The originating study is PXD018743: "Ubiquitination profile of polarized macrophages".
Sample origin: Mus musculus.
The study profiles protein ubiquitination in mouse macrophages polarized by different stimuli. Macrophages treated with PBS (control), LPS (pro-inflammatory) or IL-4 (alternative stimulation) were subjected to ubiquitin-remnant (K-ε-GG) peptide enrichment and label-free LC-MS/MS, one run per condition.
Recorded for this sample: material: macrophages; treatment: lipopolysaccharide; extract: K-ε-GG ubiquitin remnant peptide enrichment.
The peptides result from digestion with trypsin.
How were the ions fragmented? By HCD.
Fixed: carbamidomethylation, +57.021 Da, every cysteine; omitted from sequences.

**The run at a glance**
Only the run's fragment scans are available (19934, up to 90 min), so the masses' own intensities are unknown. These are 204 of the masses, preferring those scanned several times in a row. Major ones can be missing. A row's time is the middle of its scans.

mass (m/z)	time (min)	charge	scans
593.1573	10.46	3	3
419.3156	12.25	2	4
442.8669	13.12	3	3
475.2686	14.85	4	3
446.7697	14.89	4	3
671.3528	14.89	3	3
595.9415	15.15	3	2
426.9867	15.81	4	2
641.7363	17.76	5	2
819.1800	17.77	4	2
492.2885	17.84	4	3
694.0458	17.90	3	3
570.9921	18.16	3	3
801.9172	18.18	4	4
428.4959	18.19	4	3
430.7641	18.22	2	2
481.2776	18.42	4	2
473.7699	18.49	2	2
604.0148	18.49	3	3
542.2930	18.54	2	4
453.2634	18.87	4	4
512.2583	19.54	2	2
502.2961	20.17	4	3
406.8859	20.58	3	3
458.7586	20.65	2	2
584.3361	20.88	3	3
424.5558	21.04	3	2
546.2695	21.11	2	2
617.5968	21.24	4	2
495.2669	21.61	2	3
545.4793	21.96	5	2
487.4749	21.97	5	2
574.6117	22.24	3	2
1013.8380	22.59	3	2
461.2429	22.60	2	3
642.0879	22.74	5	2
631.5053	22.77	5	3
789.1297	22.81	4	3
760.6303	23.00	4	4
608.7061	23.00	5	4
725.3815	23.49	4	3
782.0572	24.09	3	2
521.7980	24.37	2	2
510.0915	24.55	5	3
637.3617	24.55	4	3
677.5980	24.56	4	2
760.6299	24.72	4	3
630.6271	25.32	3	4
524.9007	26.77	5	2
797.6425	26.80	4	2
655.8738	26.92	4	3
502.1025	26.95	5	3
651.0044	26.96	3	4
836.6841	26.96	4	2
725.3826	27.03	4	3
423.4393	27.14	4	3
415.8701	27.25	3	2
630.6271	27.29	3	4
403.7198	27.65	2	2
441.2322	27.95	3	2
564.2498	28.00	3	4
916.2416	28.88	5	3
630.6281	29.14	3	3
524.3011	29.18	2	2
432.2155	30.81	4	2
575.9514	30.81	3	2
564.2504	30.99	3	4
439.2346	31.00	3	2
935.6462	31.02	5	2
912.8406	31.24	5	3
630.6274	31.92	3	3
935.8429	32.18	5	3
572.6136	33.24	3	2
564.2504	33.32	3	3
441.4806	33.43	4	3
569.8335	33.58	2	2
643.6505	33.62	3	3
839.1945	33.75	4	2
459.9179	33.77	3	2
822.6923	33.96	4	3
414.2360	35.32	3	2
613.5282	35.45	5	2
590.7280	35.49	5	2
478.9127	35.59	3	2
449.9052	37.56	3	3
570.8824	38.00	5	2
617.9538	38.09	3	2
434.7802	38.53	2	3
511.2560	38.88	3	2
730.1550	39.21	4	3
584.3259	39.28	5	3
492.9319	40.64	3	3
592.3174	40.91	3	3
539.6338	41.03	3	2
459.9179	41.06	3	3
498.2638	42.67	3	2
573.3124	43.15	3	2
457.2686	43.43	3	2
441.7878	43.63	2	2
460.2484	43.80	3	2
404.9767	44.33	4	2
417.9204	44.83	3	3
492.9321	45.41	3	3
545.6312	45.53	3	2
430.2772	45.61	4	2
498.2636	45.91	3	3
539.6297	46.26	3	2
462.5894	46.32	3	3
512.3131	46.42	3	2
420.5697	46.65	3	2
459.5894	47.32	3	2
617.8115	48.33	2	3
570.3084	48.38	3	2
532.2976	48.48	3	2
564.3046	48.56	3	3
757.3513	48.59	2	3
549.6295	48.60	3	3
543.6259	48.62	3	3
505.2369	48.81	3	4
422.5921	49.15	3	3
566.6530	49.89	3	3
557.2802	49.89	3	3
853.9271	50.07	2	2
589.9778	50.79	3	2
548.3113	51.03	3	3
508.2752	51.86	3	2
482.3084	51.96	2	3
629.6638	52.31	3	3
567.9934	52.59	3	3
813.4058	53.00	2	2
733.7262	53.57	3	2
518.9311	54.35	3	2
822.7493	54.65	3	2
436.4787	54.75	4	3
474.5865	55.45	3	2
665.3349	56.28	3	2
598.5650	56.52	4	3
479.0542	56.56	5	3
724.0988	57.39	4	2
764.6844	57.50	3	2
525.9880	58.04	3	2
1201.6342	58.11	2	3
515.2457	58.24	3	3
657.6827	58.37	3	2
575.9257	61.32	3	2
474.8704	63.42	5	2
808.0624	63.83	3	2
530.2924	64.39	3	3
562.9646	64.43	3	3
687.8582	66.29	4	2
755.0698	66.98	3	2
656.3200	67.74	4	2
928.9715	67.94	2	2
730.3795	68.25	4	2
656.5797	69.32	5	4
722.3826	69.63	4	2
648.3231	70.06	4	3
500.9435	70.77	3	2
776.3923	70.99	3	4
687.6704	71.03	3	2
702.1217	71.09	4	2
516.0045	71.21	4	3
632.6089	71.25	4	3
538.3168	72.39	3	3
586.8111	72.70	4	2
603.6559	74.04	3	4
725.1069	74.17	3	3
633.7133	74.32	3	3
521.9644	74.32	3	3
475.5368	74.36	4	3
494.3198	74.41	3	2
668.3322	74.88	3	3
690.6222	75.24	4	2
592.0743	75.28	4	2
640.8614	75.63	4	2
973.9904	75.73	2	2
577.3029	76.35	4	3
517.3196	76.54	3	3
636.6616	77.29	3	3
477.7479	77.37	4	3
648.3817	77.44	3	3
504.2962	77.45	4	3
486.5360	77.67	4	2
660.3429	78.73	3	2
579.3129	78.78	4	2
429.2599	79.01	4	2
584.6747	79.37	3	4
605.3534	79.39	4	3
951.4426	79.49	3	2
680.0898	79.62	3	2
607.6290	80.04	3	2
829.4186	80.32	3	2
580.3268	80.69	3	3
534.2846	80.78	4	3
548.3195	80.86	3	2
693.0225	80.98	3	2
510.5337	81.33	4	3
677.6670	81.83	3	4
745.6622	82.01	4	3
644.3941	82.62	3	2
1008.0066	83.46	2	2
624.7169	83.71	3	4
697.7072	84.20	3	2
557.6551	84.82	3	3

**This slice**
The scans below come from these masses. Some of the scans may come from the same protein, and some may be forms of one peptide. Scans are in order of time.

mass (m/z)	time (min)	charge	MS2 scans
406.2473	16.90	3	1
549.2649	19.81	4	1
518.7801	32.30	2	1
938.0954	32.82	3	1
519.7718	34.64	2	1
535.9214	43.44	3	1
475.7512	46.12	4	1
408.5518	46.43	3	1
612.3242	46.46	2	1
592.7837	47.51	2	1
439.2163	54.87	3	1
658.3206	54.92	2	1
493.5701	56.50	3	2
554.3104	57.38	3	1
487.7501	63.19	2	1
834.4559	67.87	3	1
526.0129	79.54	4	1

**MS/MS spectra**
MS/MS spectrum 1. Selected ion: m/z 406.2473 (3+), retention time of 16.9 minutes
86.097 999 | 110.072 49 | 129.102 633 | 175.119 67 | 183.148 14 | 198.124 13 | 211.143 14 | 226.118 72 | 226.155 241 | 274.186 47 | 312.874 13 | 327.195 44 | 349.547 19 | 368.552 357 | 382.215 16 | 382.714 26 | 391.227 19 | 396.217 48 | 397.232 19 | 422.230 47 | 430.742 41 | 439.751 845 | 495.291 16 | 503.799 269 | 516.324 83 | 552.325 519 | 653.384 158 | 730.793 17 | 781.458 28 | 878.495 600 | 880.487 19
Peaks accounted for: 175.119 is y1, 274.186 is y2, 516.324 is y3, 653.384 is y4, 327.195 is y4^2, 391.227 is y5^2, 878.495 is y6, 439.751 is y6^2, 503.799 is y7^2, 552.325 is y8^2, 368.552 is y8^3, 211.143 is b2, 382.714 is y5-NH3^2, 495.291 is y7-NH3^2, 183.148 is a2, 198.124 is internal PQ-CO, 226.118 is internal PQ, 226.155 is internal PK, 86.097 is imm. L/I, 110.072 is imm. H
Shortlist:
* IPKPQHK(gg)VR, 99%
Protein: Protein unc-93 homolog B1 (Unc93b1, Q8VCW4)

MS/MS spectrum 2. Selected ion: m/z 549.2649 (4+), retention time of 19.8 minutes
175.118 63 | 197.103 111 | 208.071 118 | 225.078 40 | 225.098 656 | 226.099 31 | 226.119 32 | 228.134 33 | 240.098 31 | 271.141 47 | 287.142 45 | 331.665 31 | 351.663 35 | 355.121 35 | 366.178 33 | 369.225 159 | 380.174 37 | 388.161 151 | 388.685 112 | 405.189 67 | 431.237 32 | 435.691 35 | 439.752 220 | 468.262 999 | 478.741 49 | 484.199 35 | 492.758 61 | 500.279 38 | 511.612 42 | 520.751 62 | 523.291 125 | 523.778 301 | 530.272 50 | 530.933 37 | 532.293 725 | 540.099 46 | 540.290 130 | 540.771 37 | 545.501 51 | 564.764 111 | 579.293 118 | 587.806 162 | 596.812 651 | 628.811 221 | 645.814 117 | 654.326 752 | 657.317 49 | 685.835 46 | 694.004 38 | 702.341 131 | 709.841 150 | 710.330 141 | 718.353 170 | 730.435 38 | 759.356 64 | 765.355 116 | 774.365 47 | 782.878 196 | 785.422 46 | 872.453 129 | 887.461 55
Peaks accounted for: 175.118 is y1, 369.225 is y3, 439.752 is y7^2, 468.262 is y8^2, 532.293 is y9^2, 596.812 is y10^2, 654.326 is y11^2, 718.353 is y12^2, 782.878 is y13^2, 657.317 is y15^3, 225.098 is b2, 388.161 is b3, 380.174 is b5^2, 431.237 is y7-NH3^2, 523.778 is y9-NH3^2, 587.806 is y10-H2O^2, 645.814 is y11-NH3^2, 709.841 is y12-NH3^2, 774.365 is y13-NH3^2, 435.691 is b6-NH3^2, 197.103 is a2, 226.119 is internal PQ, 226.099 is b2 isotope
Shortlist:
* SHYK(gg)EQDEQGPQQRPPR, 99%
Protein: Protein unc-93 homolog B1 (Unc93b1, Q8VCW4)

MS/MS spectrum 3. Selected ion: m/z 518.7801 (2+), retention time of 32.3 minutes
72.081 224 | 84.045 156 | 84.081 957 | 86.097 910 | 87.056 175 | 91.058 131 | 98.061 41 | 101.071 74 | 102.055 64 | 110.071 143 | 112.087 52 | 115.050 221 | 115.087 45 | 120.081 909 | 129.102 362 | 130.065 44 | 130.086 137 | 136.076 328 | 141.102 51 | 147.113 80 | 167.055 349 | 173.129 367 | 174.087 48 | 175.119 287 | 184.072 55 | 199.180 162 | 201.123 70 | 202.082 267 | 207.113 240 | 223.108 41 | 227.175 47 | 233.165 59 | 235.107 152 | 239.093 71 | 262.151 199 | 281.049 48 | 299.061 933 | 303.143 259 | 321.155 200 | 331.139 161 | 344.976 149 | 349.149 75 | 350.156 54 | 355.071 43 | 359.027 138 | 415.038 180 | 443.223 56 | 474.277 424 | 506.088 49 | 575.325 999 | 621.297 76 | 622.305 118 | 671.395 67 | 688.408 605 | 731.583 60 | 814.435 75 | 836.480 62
Peaks accounted for: 175.119 is y1, 474.277 is y3, 575.325 is y4, 688.408 is y5, 115.050 is b2, 202.082 is b3, 349.149 is b4, 184.072 is b3-H2O, 331.139 is b4-H2O, 87.056 is a2, 174.087 is a3, 321.155 is a4, 207.113 is internal SF-CO, 235.107 is internal SF, 86.097 is imm. L/I, 112.087 is imm. R-NH3, 120.081 is imm. F
Shortlist:
* GGSFLTGK(gg)R, 99%
Protein: WD repeat-containing protein 7 (Wdr7, Q920I9)

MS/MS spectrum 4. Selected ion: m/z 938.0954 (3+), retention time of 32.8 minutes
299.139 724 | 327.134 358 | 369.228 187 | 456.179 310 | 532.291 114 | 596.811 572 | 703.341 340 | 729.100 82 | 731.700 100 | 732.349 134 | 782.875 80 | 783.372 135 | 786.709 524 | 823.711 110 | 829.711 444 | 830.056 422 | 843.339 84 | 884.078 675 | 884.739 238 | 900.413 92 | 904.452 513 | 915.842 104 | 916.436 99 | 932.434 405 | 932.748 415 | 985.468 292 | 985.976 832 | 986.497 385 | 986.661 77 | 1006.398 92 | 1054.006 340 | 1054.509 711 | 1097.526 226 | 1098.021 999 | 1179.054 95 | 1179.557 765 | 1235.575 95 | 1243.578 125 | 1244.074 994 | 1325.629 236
Compared with scan 2, the neutral mass is about 618.23 Da heavier. The peaks in common include scan 2's y3, y9^2, y10^2 and y13^2. Shifted by that mass: scan 2's b2 to 843.339 (b6 here), b3 to 1006.398 (b7 here).
Peaks accounted for: 369.228 is y3, 532.291 is y9^2, 596.811 is y10^2, 782.875 is y13^2, 985.468 is y15^2, 1054.006 is y16^2, 1097.526 is y17^2, 1179.054 is y18^2, 1243.578 is y19^2, 327.134 is b2, 456.179 is b3, 843.339 is b6, 1006.398 is b7, 299.139 is a2, 932.434 is prec-NH3^3, 783.372 is y13^2 isotope, 1054.509 is y16^2 isotope
Shortlist:
* YYEYSHYK(gg)EQDEQGPQQRPPR, 99%
Protein: Protein unc-93 homolog B1 (Unc93b1, Q8VCW4)

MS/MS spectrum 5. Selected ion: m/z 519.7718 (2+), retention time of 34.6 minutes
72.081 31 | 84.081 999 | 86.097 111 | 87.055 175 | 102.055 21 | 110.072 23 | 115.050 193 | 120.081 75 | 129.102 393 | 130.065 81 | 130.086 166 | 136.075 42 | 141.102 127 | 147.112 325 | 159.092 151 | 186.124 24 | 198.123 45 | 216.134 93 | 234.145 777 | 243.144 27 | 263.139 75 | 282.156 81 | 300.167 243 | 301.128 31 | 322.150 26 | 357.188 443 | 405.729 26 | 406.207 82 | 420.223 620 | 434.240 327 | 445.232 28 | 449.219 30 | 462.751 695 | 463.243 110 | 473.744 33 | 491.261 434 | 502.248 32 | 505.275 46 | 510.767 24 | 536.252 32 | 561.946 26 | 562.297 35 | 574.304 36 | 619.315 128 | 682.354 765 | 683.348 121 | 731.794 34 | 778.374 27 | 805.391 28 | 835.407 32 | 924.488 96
Peaks accounted for: 147.112 is y1, 234.145 is y2, 420.223 is y3, 682.354 is y5, 924.488 is y6, 462.751 is y6^2, 491.261 is y7^2, 115.050 is b2, 357.188 is b3, 619.315 is b5, 805.391 is b6, 129.102 is y1-H2O, 130.086 is y1-NH3, 216.134 is y2-H2O, 87.055 is a2, 510.767 is prec-H2O^2, 263.139 is internal YV, 300.167 is internal GK(gg), 406.207 is internal K(gg)Y, 449.219 is internal YVW, 505.275 is internal K(gg)YV, 536.252 is internal YVWS, 562.297 is internal GK(gg)YV, 72.081 is imm. V, 84.081 is imm. K-NH3, 136.075 is imm. Y, 159.092 is imm. W
Shortlist:
* GGK(gg)YVWSK, 99%
Protein: S-adenosylmethionine-dependent nucleotide dehydratase RSAD2 (Rsad2, Q8CBB9)

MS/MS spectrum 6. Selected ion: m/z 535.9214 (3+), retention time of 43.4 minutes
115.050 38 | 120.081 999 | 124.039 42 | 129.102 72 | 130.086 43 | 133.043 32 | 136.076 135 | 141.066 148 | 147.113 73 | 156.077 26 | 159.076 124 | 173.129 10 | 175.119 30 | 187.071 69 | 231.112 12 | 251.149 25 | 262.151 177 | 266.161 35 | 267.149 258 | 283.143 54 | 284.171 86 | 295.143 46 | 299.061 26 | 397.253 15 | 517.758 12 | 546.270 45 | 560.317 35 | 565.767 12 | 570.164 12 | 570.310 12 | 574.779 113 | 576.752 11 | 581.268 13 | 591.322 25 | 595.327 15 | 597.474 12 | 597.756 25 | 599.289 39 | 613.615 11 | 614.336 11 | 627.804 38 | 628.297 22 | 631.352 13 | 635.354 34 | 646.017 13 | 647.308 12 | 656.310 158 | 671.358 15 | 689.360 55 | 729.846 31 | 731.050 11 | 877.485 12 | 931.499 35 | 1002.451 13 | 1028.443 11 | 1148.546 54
Peaks accounted for: 147.113 is y1, 284.171 is y2, 397.253 is y3, 560.317 is y4, 689.360 is y5, 931.499 is y6, 546.270 is y7^2, 1148.546 is y8, 574.779 is y8^2, 656.310 is y9^2, 729.846 is y10^2, 295.143 is b2, 129.102 is y1-H2O, 130.086 is y1-NH3, 266.161 is y2-H2O, 671.358 is y5-H2O, 565.767 is y8-H2O^2, 647.308 is y9-H2O^2, 267.149 is a2, 251.149 is internal LH, 120.081 is imm. F, 133.043 is imm. C(cam), 136.076 is imm. Y
Shortlist:
* FFYGCK(gg)EYLHK, 99%
Protein: WD repeat-containing protein 7 (Wdr7, Q920I9)

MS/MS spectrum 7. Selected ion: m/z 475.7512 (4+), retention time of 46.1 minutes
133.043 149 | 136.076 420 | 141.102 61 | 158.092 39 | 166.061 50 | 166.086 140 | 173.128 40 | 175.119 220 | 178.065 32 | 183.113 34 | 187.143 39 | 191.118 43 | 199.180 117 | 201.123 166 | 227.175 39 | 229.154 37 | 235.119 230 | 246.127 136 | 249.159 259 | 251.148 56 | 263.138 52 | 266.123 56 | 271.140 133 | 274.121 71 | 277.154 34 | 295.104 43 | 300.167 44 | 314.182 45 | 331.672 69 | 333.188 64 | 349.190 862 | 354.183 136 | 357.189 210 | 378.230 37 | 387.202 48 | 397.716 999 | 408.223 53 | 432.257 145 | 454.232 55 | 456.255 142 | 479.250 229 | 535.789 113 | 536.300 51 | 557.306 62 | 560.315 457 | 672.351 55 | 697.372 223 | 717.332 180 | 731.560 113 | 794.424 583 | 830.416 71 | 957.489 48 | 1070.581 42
Peaks accounted for: 175.119 is y1, 333.188 is y3, 432.257 is y4, 560.315 is y5, 697.372 is y6, 349.190 is y6^2, 794.424 is y7, 397.716 is y7^2, 957.489 is y8, 479.250 is y8^2, 1070.581 is y9, 535.789 is y9^2, 672.351 is y11^2, 357.189 is b2, 456.255 is b3, 557.306 is b4, 717.332 is b5, 830.416 is b6, 158.092 is y1-NH3, 173.128 is internal VT-CO, 183.113 is internal VT-H2O, 199.180 is internal LL-CO, 201.123 is internal VT, 227.175 is internal LL, 235.119 is internal PH, 246.127 is internal CL-CO, 249.159 is internal LY-CO, 266.123 is internal HQ, 274.121 is internal CL, 277.154 is internal LY, 133.043 is imm. C(cam), 136.076 is imm. Y
Shortlist:
* NK(gg)VTCLLYPHQVSAR, 99%
Protein: WD repeat-containing protein 7 (Wdr7, Q920I9)

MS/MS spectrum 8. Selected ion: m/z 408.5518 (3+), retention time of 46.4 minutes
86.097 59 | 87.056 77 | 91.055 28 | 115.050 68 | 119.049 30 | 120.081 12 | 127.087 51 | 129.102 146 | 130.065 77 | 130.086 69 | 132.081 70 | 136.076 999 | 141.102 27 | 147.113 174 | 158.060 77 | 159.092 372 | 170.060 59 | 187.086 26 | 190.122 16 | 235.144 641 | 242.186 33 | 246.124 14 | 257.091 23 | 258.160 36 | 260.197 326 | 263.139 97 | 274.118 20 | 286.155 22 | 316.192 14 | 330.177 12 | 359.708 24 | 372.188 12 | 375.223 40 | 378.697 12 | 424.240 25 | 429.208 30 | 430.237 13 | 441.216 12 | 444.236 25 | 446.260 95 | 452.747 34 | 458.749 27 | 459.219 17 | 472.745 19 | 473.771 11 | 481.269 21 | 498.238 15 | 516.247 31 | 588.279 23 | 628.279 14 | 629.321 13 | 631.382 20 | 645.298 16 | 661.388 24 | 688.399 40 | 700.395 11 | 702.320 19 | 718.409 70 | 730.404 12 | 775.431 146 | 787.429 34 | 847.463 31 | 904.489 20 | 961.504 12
Peaks accounted for: 147.113 is y1, 260.197 is y2, 375.223 is y3, 446.260 is y4, 688.399 is y5, 775.431 is y6, 961.504 is y7, 263.139 is b2, 129.102 is y1-H2O, 130.086 is y1-NH3, 242.186 is y2-H2O, 472.745 is y7-NH3^2, 235.144 is a2, 246.124 is internal WS-CO, 258.160 is internal VW-CO, 274.118 is internal WS, 286.155 is internal VW, 330.177 is internal SK(gg), 429.208 is internal K(gg)AD, 86.097 is imm. L/I, 136.076 is imm. Y, 159.092 is imm. W
Shortlist:
* YVWSK(gg)ADLK, 99%
Protein: S-adenosylmethionine-dependent nucleotide dehydratase RSAD2 (Rsad2, Q8CBB9)

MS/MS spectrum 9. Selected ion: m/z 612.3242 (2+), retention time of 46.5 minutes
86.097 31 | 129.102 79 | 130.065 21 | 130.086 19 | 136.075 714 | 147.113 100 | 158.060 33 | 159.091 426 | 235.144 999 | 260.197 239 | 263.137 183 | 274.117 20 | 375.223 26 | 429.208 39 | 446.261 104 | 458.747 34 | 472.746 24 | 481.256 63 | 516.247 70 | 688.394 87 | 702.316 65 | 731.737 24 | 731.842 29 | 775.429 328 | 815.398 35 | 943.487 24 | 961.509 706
Same neutral mass as scan 8, at another charge and at about the same time. Recurring here: scan 8's b2, y1, y2, y3, y4, y5, y6 and y7.
Peaks accounted for: 147.113 is y1, 260.197 is y2, 375.223 is y3, 446.261 is y4, 688.394 is y5, 775.429 is y6, 961.509 is y7, 481.256 is y7^2, 263.137 is b2, 129.102 is y1-H2O, 130.086 is y1-NH3, 472.746 is y7-NH3^2, 235.144 is a2, 274.117 is internal WS, 429.208 is internal K(gg)AD, 86.097 is imm. L/I, 136.075 is imm. Y, 159.091 is imm. W
Shortlist:
* YVWSK(gg)ADLK, 99%
Protein: S-adenosylmethionine-dependent nucleotide dehydratase RSAD2 (Rsad2, Q8CBB9)

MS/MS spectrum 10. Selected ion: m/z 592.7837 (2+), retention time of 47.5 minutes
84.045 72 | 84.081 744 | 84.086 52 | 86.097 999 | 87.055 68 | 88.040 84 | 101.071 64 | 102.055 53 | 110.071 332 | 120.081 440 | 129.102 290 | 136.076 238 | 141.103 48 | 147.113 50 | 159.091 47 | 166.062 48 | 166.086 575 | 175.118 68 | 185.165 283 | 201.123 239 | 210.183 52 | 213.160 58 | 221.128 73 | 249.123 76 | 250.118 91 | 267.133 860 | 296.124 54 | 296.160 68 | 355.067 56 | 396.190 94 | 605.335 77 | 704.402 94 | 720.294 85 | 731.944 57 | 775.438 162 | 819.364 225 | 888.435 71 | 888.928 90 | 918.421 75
Peaks accounted for: none made
Shortlist: no peptide assigned

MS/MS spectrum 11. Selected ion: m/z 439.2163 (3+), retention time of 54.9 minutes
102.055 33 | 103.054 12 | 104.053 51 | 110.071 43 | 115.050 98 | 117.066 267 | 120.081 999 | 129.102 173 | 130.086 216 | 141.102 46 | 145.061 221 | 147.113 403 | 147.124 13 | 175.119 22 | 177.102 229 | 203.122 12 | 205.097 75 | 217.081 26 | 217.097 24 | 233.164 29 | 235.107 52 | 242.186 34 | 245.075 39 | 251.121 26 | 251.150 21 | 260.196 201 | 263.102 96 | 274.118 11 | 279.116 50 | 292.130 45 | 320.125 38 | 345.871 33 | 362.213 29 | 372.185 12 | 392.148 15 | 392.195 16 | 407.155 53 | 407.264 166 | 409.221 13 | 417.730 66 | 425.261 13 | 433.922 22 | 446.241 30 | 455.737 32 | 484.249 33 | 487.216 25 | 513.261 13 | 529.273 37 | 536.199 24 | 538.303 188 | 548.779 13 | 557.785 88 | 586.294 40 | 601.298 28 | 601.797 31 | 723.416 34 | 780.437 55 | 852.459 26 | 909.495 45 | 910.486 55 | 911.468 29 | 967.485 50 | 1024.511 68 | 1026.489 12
Peaks accounted for: 147.113 is y1, 260.196 is y2, 407.264 is y3, 538.303 is y4, 780.437 is y5, 1024.511 is y7, 586.294 is y8^2, 145.061 is b2, 292.130 is b3, 407.155 is b4, 536.199 is b5, 129.102 is y1-H2O, 130.086 is y1-NH3, 242.186 is y2-H2O, 446.241 is y6-H2O^2, 274.118 is b3-H2O, 117.066 is a2, 177.102 is internal GF-CO, 205.097 is internal GF, 217.081 is internal DE-CO, 235.107 is internal FD-CO, 245.075 is internal DE, 251.121 is internal MF-CO, 263.102 is internal FD, 279.116 is internal MF, 320.125 is internal GFD, 372.185 is internal EK(gg), 392.148 is internal FDE, 487.216 is internal DEK(gg), 102.055 is imm. E, 104.053 is imm. M, 120.081 is imm. F
Shortlist:
* SGFDEK(gg)MFLK, 99%
Protein: S-adenosylmethionine-dependent nucleotide dehydratase RSAD2 (Rsad2, Q8CBB9)

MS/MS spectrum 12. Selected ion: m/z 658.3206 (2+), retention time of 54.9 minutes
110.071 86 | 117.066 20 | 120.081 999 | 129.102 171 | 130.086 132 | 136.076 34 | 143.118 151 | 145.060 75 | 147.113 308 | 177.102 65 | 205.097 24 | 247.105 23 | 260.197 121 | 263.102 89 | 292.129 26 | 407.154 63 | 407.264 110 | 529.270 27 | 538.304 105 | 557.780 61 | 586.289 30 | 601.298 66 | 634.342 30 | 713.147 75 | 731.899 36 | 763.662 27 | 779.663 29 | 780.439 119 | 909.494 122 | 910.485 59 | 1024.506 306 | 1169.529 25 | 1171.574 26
The same neutral mass as scan 11, in a different charge state and at about the same time. Shared peaks include scan 11's b4, y1, y2, y3, y4, y5, y7 and y8^2.
Peaks accounted for: 147.113 is y1, 260.197 is y2, 407.264 is y3, 538.304 is y4, 780.439 is y5, 909.494 is y6, 1024.506 is y7, 1171.574 is y8, 586.289 is y8^2, 145.060 is b2, 292.129 is b3, 407.154 is b4, 1169.529 is b9, 129.102 is y1-H2O, 130.086 is y1-NH3, 117.066 is a2, 177.102 is internal GF-CO, 205.097 is internal GF, 263.102 is internal FD, 120.081 is imm. F
Shortlist:
* SGFDEK(gg)MFLK, 99%
Protein: S-adenosylmethionine-dependent nucleotide dehydratase RSAD2 (Rsad2, Q8CBB9)

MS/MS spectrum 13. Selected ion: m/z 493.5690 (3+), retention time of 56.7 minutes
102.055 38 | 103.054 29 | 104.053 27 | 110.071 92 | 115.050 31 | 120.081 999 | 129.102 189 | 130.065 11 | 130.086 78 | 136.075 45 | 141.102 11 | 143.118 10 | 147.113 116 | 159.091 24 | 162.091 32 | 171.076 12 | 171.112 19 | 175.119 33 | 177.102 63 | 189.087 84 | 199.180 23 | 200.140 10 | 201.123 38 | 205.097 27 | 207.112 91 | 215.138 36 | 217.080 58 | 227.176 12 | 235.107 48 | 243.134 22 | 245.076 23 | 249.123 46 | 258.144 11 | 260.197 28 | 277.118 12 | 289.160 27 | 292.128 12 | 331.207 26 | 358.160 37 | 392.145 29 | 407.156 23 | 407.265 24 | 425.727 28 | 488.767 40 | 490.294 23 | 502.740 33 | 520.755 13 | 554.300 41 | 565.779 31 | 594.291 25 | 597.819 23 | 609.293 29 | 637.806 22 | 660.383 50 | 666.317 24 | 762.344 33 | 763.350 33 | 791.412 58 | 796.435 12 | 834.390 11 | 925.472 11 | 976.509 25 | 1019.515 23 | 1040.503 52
Relative to scan 11, this peptide measures about 163.06 Da heavier. Shared peaks include that scan's y1, y2 and y3.
Peaks accounted for: 147.113 is y1, 260.197 is y2, 407.265 is y3, 554.300 is y4, 796.435 is y5, 925.472 is y6, 1040.503 is y7, 520.755 is y7^2, 594.291 is y8^2, 666.317 is y10^2, 235.107 is b2, 292.128 is b3, 129.102 is y1-H2O, 130.086 is y1-NH3, 976.509 is y7-CH4SO, 207.112 is a2, 177.102 is internal GF-CO, 205.097 is internal GF, 217.080 is internal DE-CO, 245.076 is internal DE, 392.145 is internal FDE, 407.156 is internal SGFD, 102.055 is imm. E, 104.053 is imm. M, 120.081 is imm. F
Shortlist:
* FSGFDEK(gg)M(ox)FLK, 99%
Protein: S-adenosylmethionine-dependent nucleotide dehydratase RSAD2 (Rsad2, Q8CBB9)

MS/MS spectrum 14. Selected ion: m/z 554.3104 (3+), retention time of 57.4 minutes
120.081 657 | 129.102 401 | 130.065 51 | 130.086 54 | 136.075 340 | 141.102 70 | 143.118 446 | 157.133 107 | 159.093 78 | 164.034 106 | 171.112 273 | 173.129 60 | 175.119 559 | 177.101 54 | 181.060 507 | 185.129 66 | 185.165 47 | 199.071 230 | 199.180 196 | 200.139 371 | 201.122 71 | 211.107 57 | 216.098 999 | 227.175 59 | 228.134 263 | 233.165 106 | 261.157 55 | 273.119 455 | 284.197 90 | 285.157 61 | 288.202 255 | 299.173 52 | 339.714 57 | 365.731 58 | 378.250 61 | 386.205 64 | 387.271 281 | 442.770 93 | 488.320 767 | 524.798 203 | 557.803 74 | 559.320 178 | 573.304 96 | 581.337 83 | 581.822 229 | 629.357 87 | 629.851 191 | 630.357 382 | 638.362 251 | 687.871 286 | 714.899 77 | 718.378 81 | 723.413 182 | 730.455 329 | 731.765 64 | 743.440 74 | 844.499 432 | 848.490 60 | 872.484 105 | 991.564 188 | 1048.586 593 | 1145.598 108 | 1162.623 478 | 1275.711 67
Peaks accounted for: 175.119 is y1, 288.202 is y2, 387.271 is y3, 488.320 is y4, 730.455 is y5, 365.731 is y5^2, 844.499 is y6, 991.564 is y7, 1048.586 is y8, 524.798 is y8^2, 1162.623 is y9, 581.822 is y9^2, 1275.711 is y10, 638.362 is y10^2, 723.413 is y12^2, 216.098 is b2, 273.119 is b3, 386.205 is b4, 1145.598 is y9-NH3, 573.304 is y9-NH3^2, 629.357 is y10-H2O^2, 629.851 is y10-NH3^2, 714.899 is y12-NH3^2, 199.071 is b2-NH3, 143.118 is internal GI-CO, 171.112 is internal GI, 173.129 is internal TV-CO, 199.180 is internal IL-CO, 200.139 is internal LN-CO, 201.122 is internal TV, 227.175 is internal IL, 228.134 is internal LN, 284.197 is internal GIL, 285.157 is internal LNG, 299.173 is internal QGI, 120.081 is imm. F
Shortlist:
* SQGILNGFNK(gg)TVLR, 99%
Protein: Protein unc-93 homolog B1 (Unc93b1, Q8VCW4)

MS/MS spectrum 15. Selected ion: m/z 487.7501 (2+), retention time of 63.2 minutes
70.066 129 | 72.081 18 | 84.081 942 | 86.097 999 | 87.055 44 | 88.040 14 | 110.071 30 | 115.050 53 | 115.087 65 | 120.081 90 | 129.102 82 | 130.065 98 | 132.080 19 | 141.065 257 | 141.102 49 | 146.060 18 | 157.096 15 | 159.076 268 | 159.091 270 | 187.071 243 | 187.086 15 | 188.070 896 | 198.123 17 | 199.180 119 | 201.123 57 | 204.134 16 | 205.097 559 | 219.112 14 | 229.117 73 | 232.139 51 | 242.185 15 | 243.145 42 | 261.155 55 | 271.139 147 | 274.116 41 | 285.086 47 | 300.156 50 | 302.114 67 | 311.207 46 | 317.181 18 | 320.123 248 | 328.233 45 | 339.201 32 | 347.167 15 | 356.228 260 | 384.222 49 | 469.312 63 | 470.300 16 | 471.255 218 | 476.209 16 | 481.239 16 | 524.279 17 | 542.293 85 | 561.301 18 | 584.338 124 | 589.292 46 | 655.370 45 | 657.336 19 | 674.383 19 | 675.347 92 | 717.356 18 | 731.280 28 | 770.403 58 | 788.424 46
Peaks accounted for: 205.097 is y1, 320.123 is y2, 675.347 is y4, 788.424 is y5, 187.071 is b2, 300.156 is b3, 542.293 is b4, 655.370 is b5, 770.403 is b6, 187.086 is y1-H2O, 302.114 is y2-H2O, 657.336 is y4-H2O, 524.279 is b4-H2O, 159.076 is a2, 201.123 is internal DL-CO, 229.117 is internal DL, 328.233 is internal LK(gg)-CO, 356.228 is internal LK(gg), 469.312 is internal LK(gg)L, 471.255 is internal DLK(gg), 584.338 is internal DLK(gg)L, 86.097 is imm. L/I, 88.040 is imm. D, 159.091 is imm. W
Shortlist:
* ADLK(gg)LDW, 99%
Protein: S-adenosylmethionine-dependent nucleotide dehydratase RSAD2 (Rsad2, Q8CBB9)

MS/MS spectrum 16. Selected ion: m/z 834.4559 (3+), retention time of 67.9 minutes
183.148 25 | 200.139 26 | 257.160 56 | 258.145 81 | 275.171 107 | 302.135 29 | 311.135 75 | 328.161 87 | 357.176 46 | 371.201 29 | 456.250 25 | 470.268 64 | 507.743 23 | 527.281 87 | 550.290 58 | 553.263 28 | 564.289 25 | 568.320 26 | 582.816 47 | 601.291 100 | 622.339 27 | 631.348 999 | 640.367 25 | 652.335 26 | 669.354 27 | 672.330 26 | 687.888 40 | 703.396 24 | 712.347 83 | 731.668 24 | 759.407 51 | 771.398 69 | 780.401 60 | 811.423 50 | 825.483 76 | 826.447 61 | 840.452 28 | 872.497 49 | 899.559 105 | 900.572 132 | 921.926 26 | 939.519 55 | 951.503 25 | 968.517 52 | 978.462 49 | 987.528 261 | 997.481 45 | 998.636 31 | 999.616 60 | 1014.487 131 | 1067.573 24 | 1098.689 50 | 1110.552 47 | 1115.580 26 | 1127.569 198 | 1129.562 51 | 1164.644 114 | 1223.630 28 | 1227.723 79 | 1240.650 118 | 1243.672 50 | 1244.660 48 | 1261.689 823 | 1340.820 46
Peaks accounted for: 275.171 is y2, 703.396 is y6, 840.452 is y7, 968.517 is y8, 1067.573 is y9, 1164.644 is y10, 582.816 is y10^2, 1261.689 is y11, 631.348 is y11^2, 687.888 is y12^2, 302.135 is b3, 601.291 is b5, 672.330 is b6, 771.398 is b7, 1014.487 is b9, 507.743 is b9^2, 1127.569 is b10, 564.289 is b10^2, 1240.650 is b11, 669.354 is b12^2, 257.160 is y2-H2O, 258.145 is y2-NH3, 951.503 is y8-NH3, 1243.672 is y11-H2O, 1244.660 is y11-NH3, 622.339 is y11-H2O^2, 328.161 is b6-NH3^2, 1110.552 is b10-NH3, 1223.630 is b11-NH3, 357.176 is internal ENL, 371.201 is internal GK(gg)A, 470.268 is internal VGK(gg)A
Shortlist:
* SDVGK(gg)AVENLIPPVQHSLLDQK, 90%
Protein: WD repeat-containing protein 7 (Wdr7, Q920I9)

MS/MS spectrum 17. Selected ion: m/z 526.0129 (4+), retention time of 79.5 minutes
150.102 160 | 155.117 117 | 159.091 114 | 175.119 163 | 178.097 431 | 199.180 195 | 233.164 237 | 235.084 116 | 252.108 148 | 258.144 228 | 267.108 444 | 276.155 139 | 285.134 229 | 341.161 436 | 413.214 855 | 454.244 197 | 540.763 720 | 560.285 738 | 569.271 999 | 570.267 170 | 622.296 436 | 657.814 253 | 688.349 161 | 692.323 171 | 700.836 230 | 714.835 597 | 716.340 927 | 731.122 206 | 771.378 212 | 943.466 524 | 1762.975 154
Peaks accounted for: none made
Shortlist: no confident match

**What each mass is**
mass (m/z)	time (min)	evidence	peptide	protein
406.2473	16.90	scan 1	IPKPQHK(gg)VR	Unc93b1
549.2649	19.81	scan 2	SHYK(gg)EQDEQGPQQRPPR	Unc93b1
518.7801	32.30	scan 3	GGSFLTGK(gg)R	Wdr7
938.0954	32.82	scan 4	YYEYSHYK(gg)EQDEQGPQQRPPR	Unc93b1
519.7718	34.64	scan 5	GGK(gg)YVWSK	Rsad2
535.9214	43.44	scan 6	FFYGCK(gg)EYLHK	Wdr7
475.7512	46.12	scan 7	NK(gg)VTCLLYPHQVSAR	Wdr7
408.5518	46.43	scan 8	YVWSK(gg)ADLK	Rsad2
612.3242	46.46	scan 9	YVWSK(gg)ADLK	Rsad2
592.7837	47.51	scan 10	unknown	-
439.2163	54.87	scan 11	SGFDEK(gg)MFLK	Rsad2
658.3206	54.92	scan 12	SGFDEK(gg)MFLK	Rsad2
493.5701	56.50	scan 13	FSGFDEK(gg)M(ox)FLK	Rsad2
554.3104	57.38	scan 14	SQGILNGFNK(gg)TVLR	Unc93b1
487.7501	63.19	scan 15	ADLK(gg)LDW	Rsad2
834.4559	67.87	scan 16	SDVGK(gg)AVENLIPPVQHSLLDQK	Wdr7
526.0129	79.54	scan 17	unknown	-

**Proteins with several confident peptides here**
- Scans 1, 2, 4 and 14: 4 peptides of Protein unc-93 homolog B1 (Unc93b1, Q8VCW4). These scans cover residues 190-210, 264-277 and 529-537 of its 598 residues.
- Scans 3, 6, 7 and 16: 4 peptides of WD repeat-containing protein 7 (Wdr7, Q920I9). These scans cover residues 298-319, 332-342, 465-479 and 730-738 of its 1489 residues.
- Scans 5, 8, 9, 11, 12, 13 and 15: 5 peptides of S-adenosylmethionine-dependent nucleotide dehydratase RSAD2 (Rsad2, Q8CBB9). These scans cover residues 336-346 and 348-362 of its 362 residues.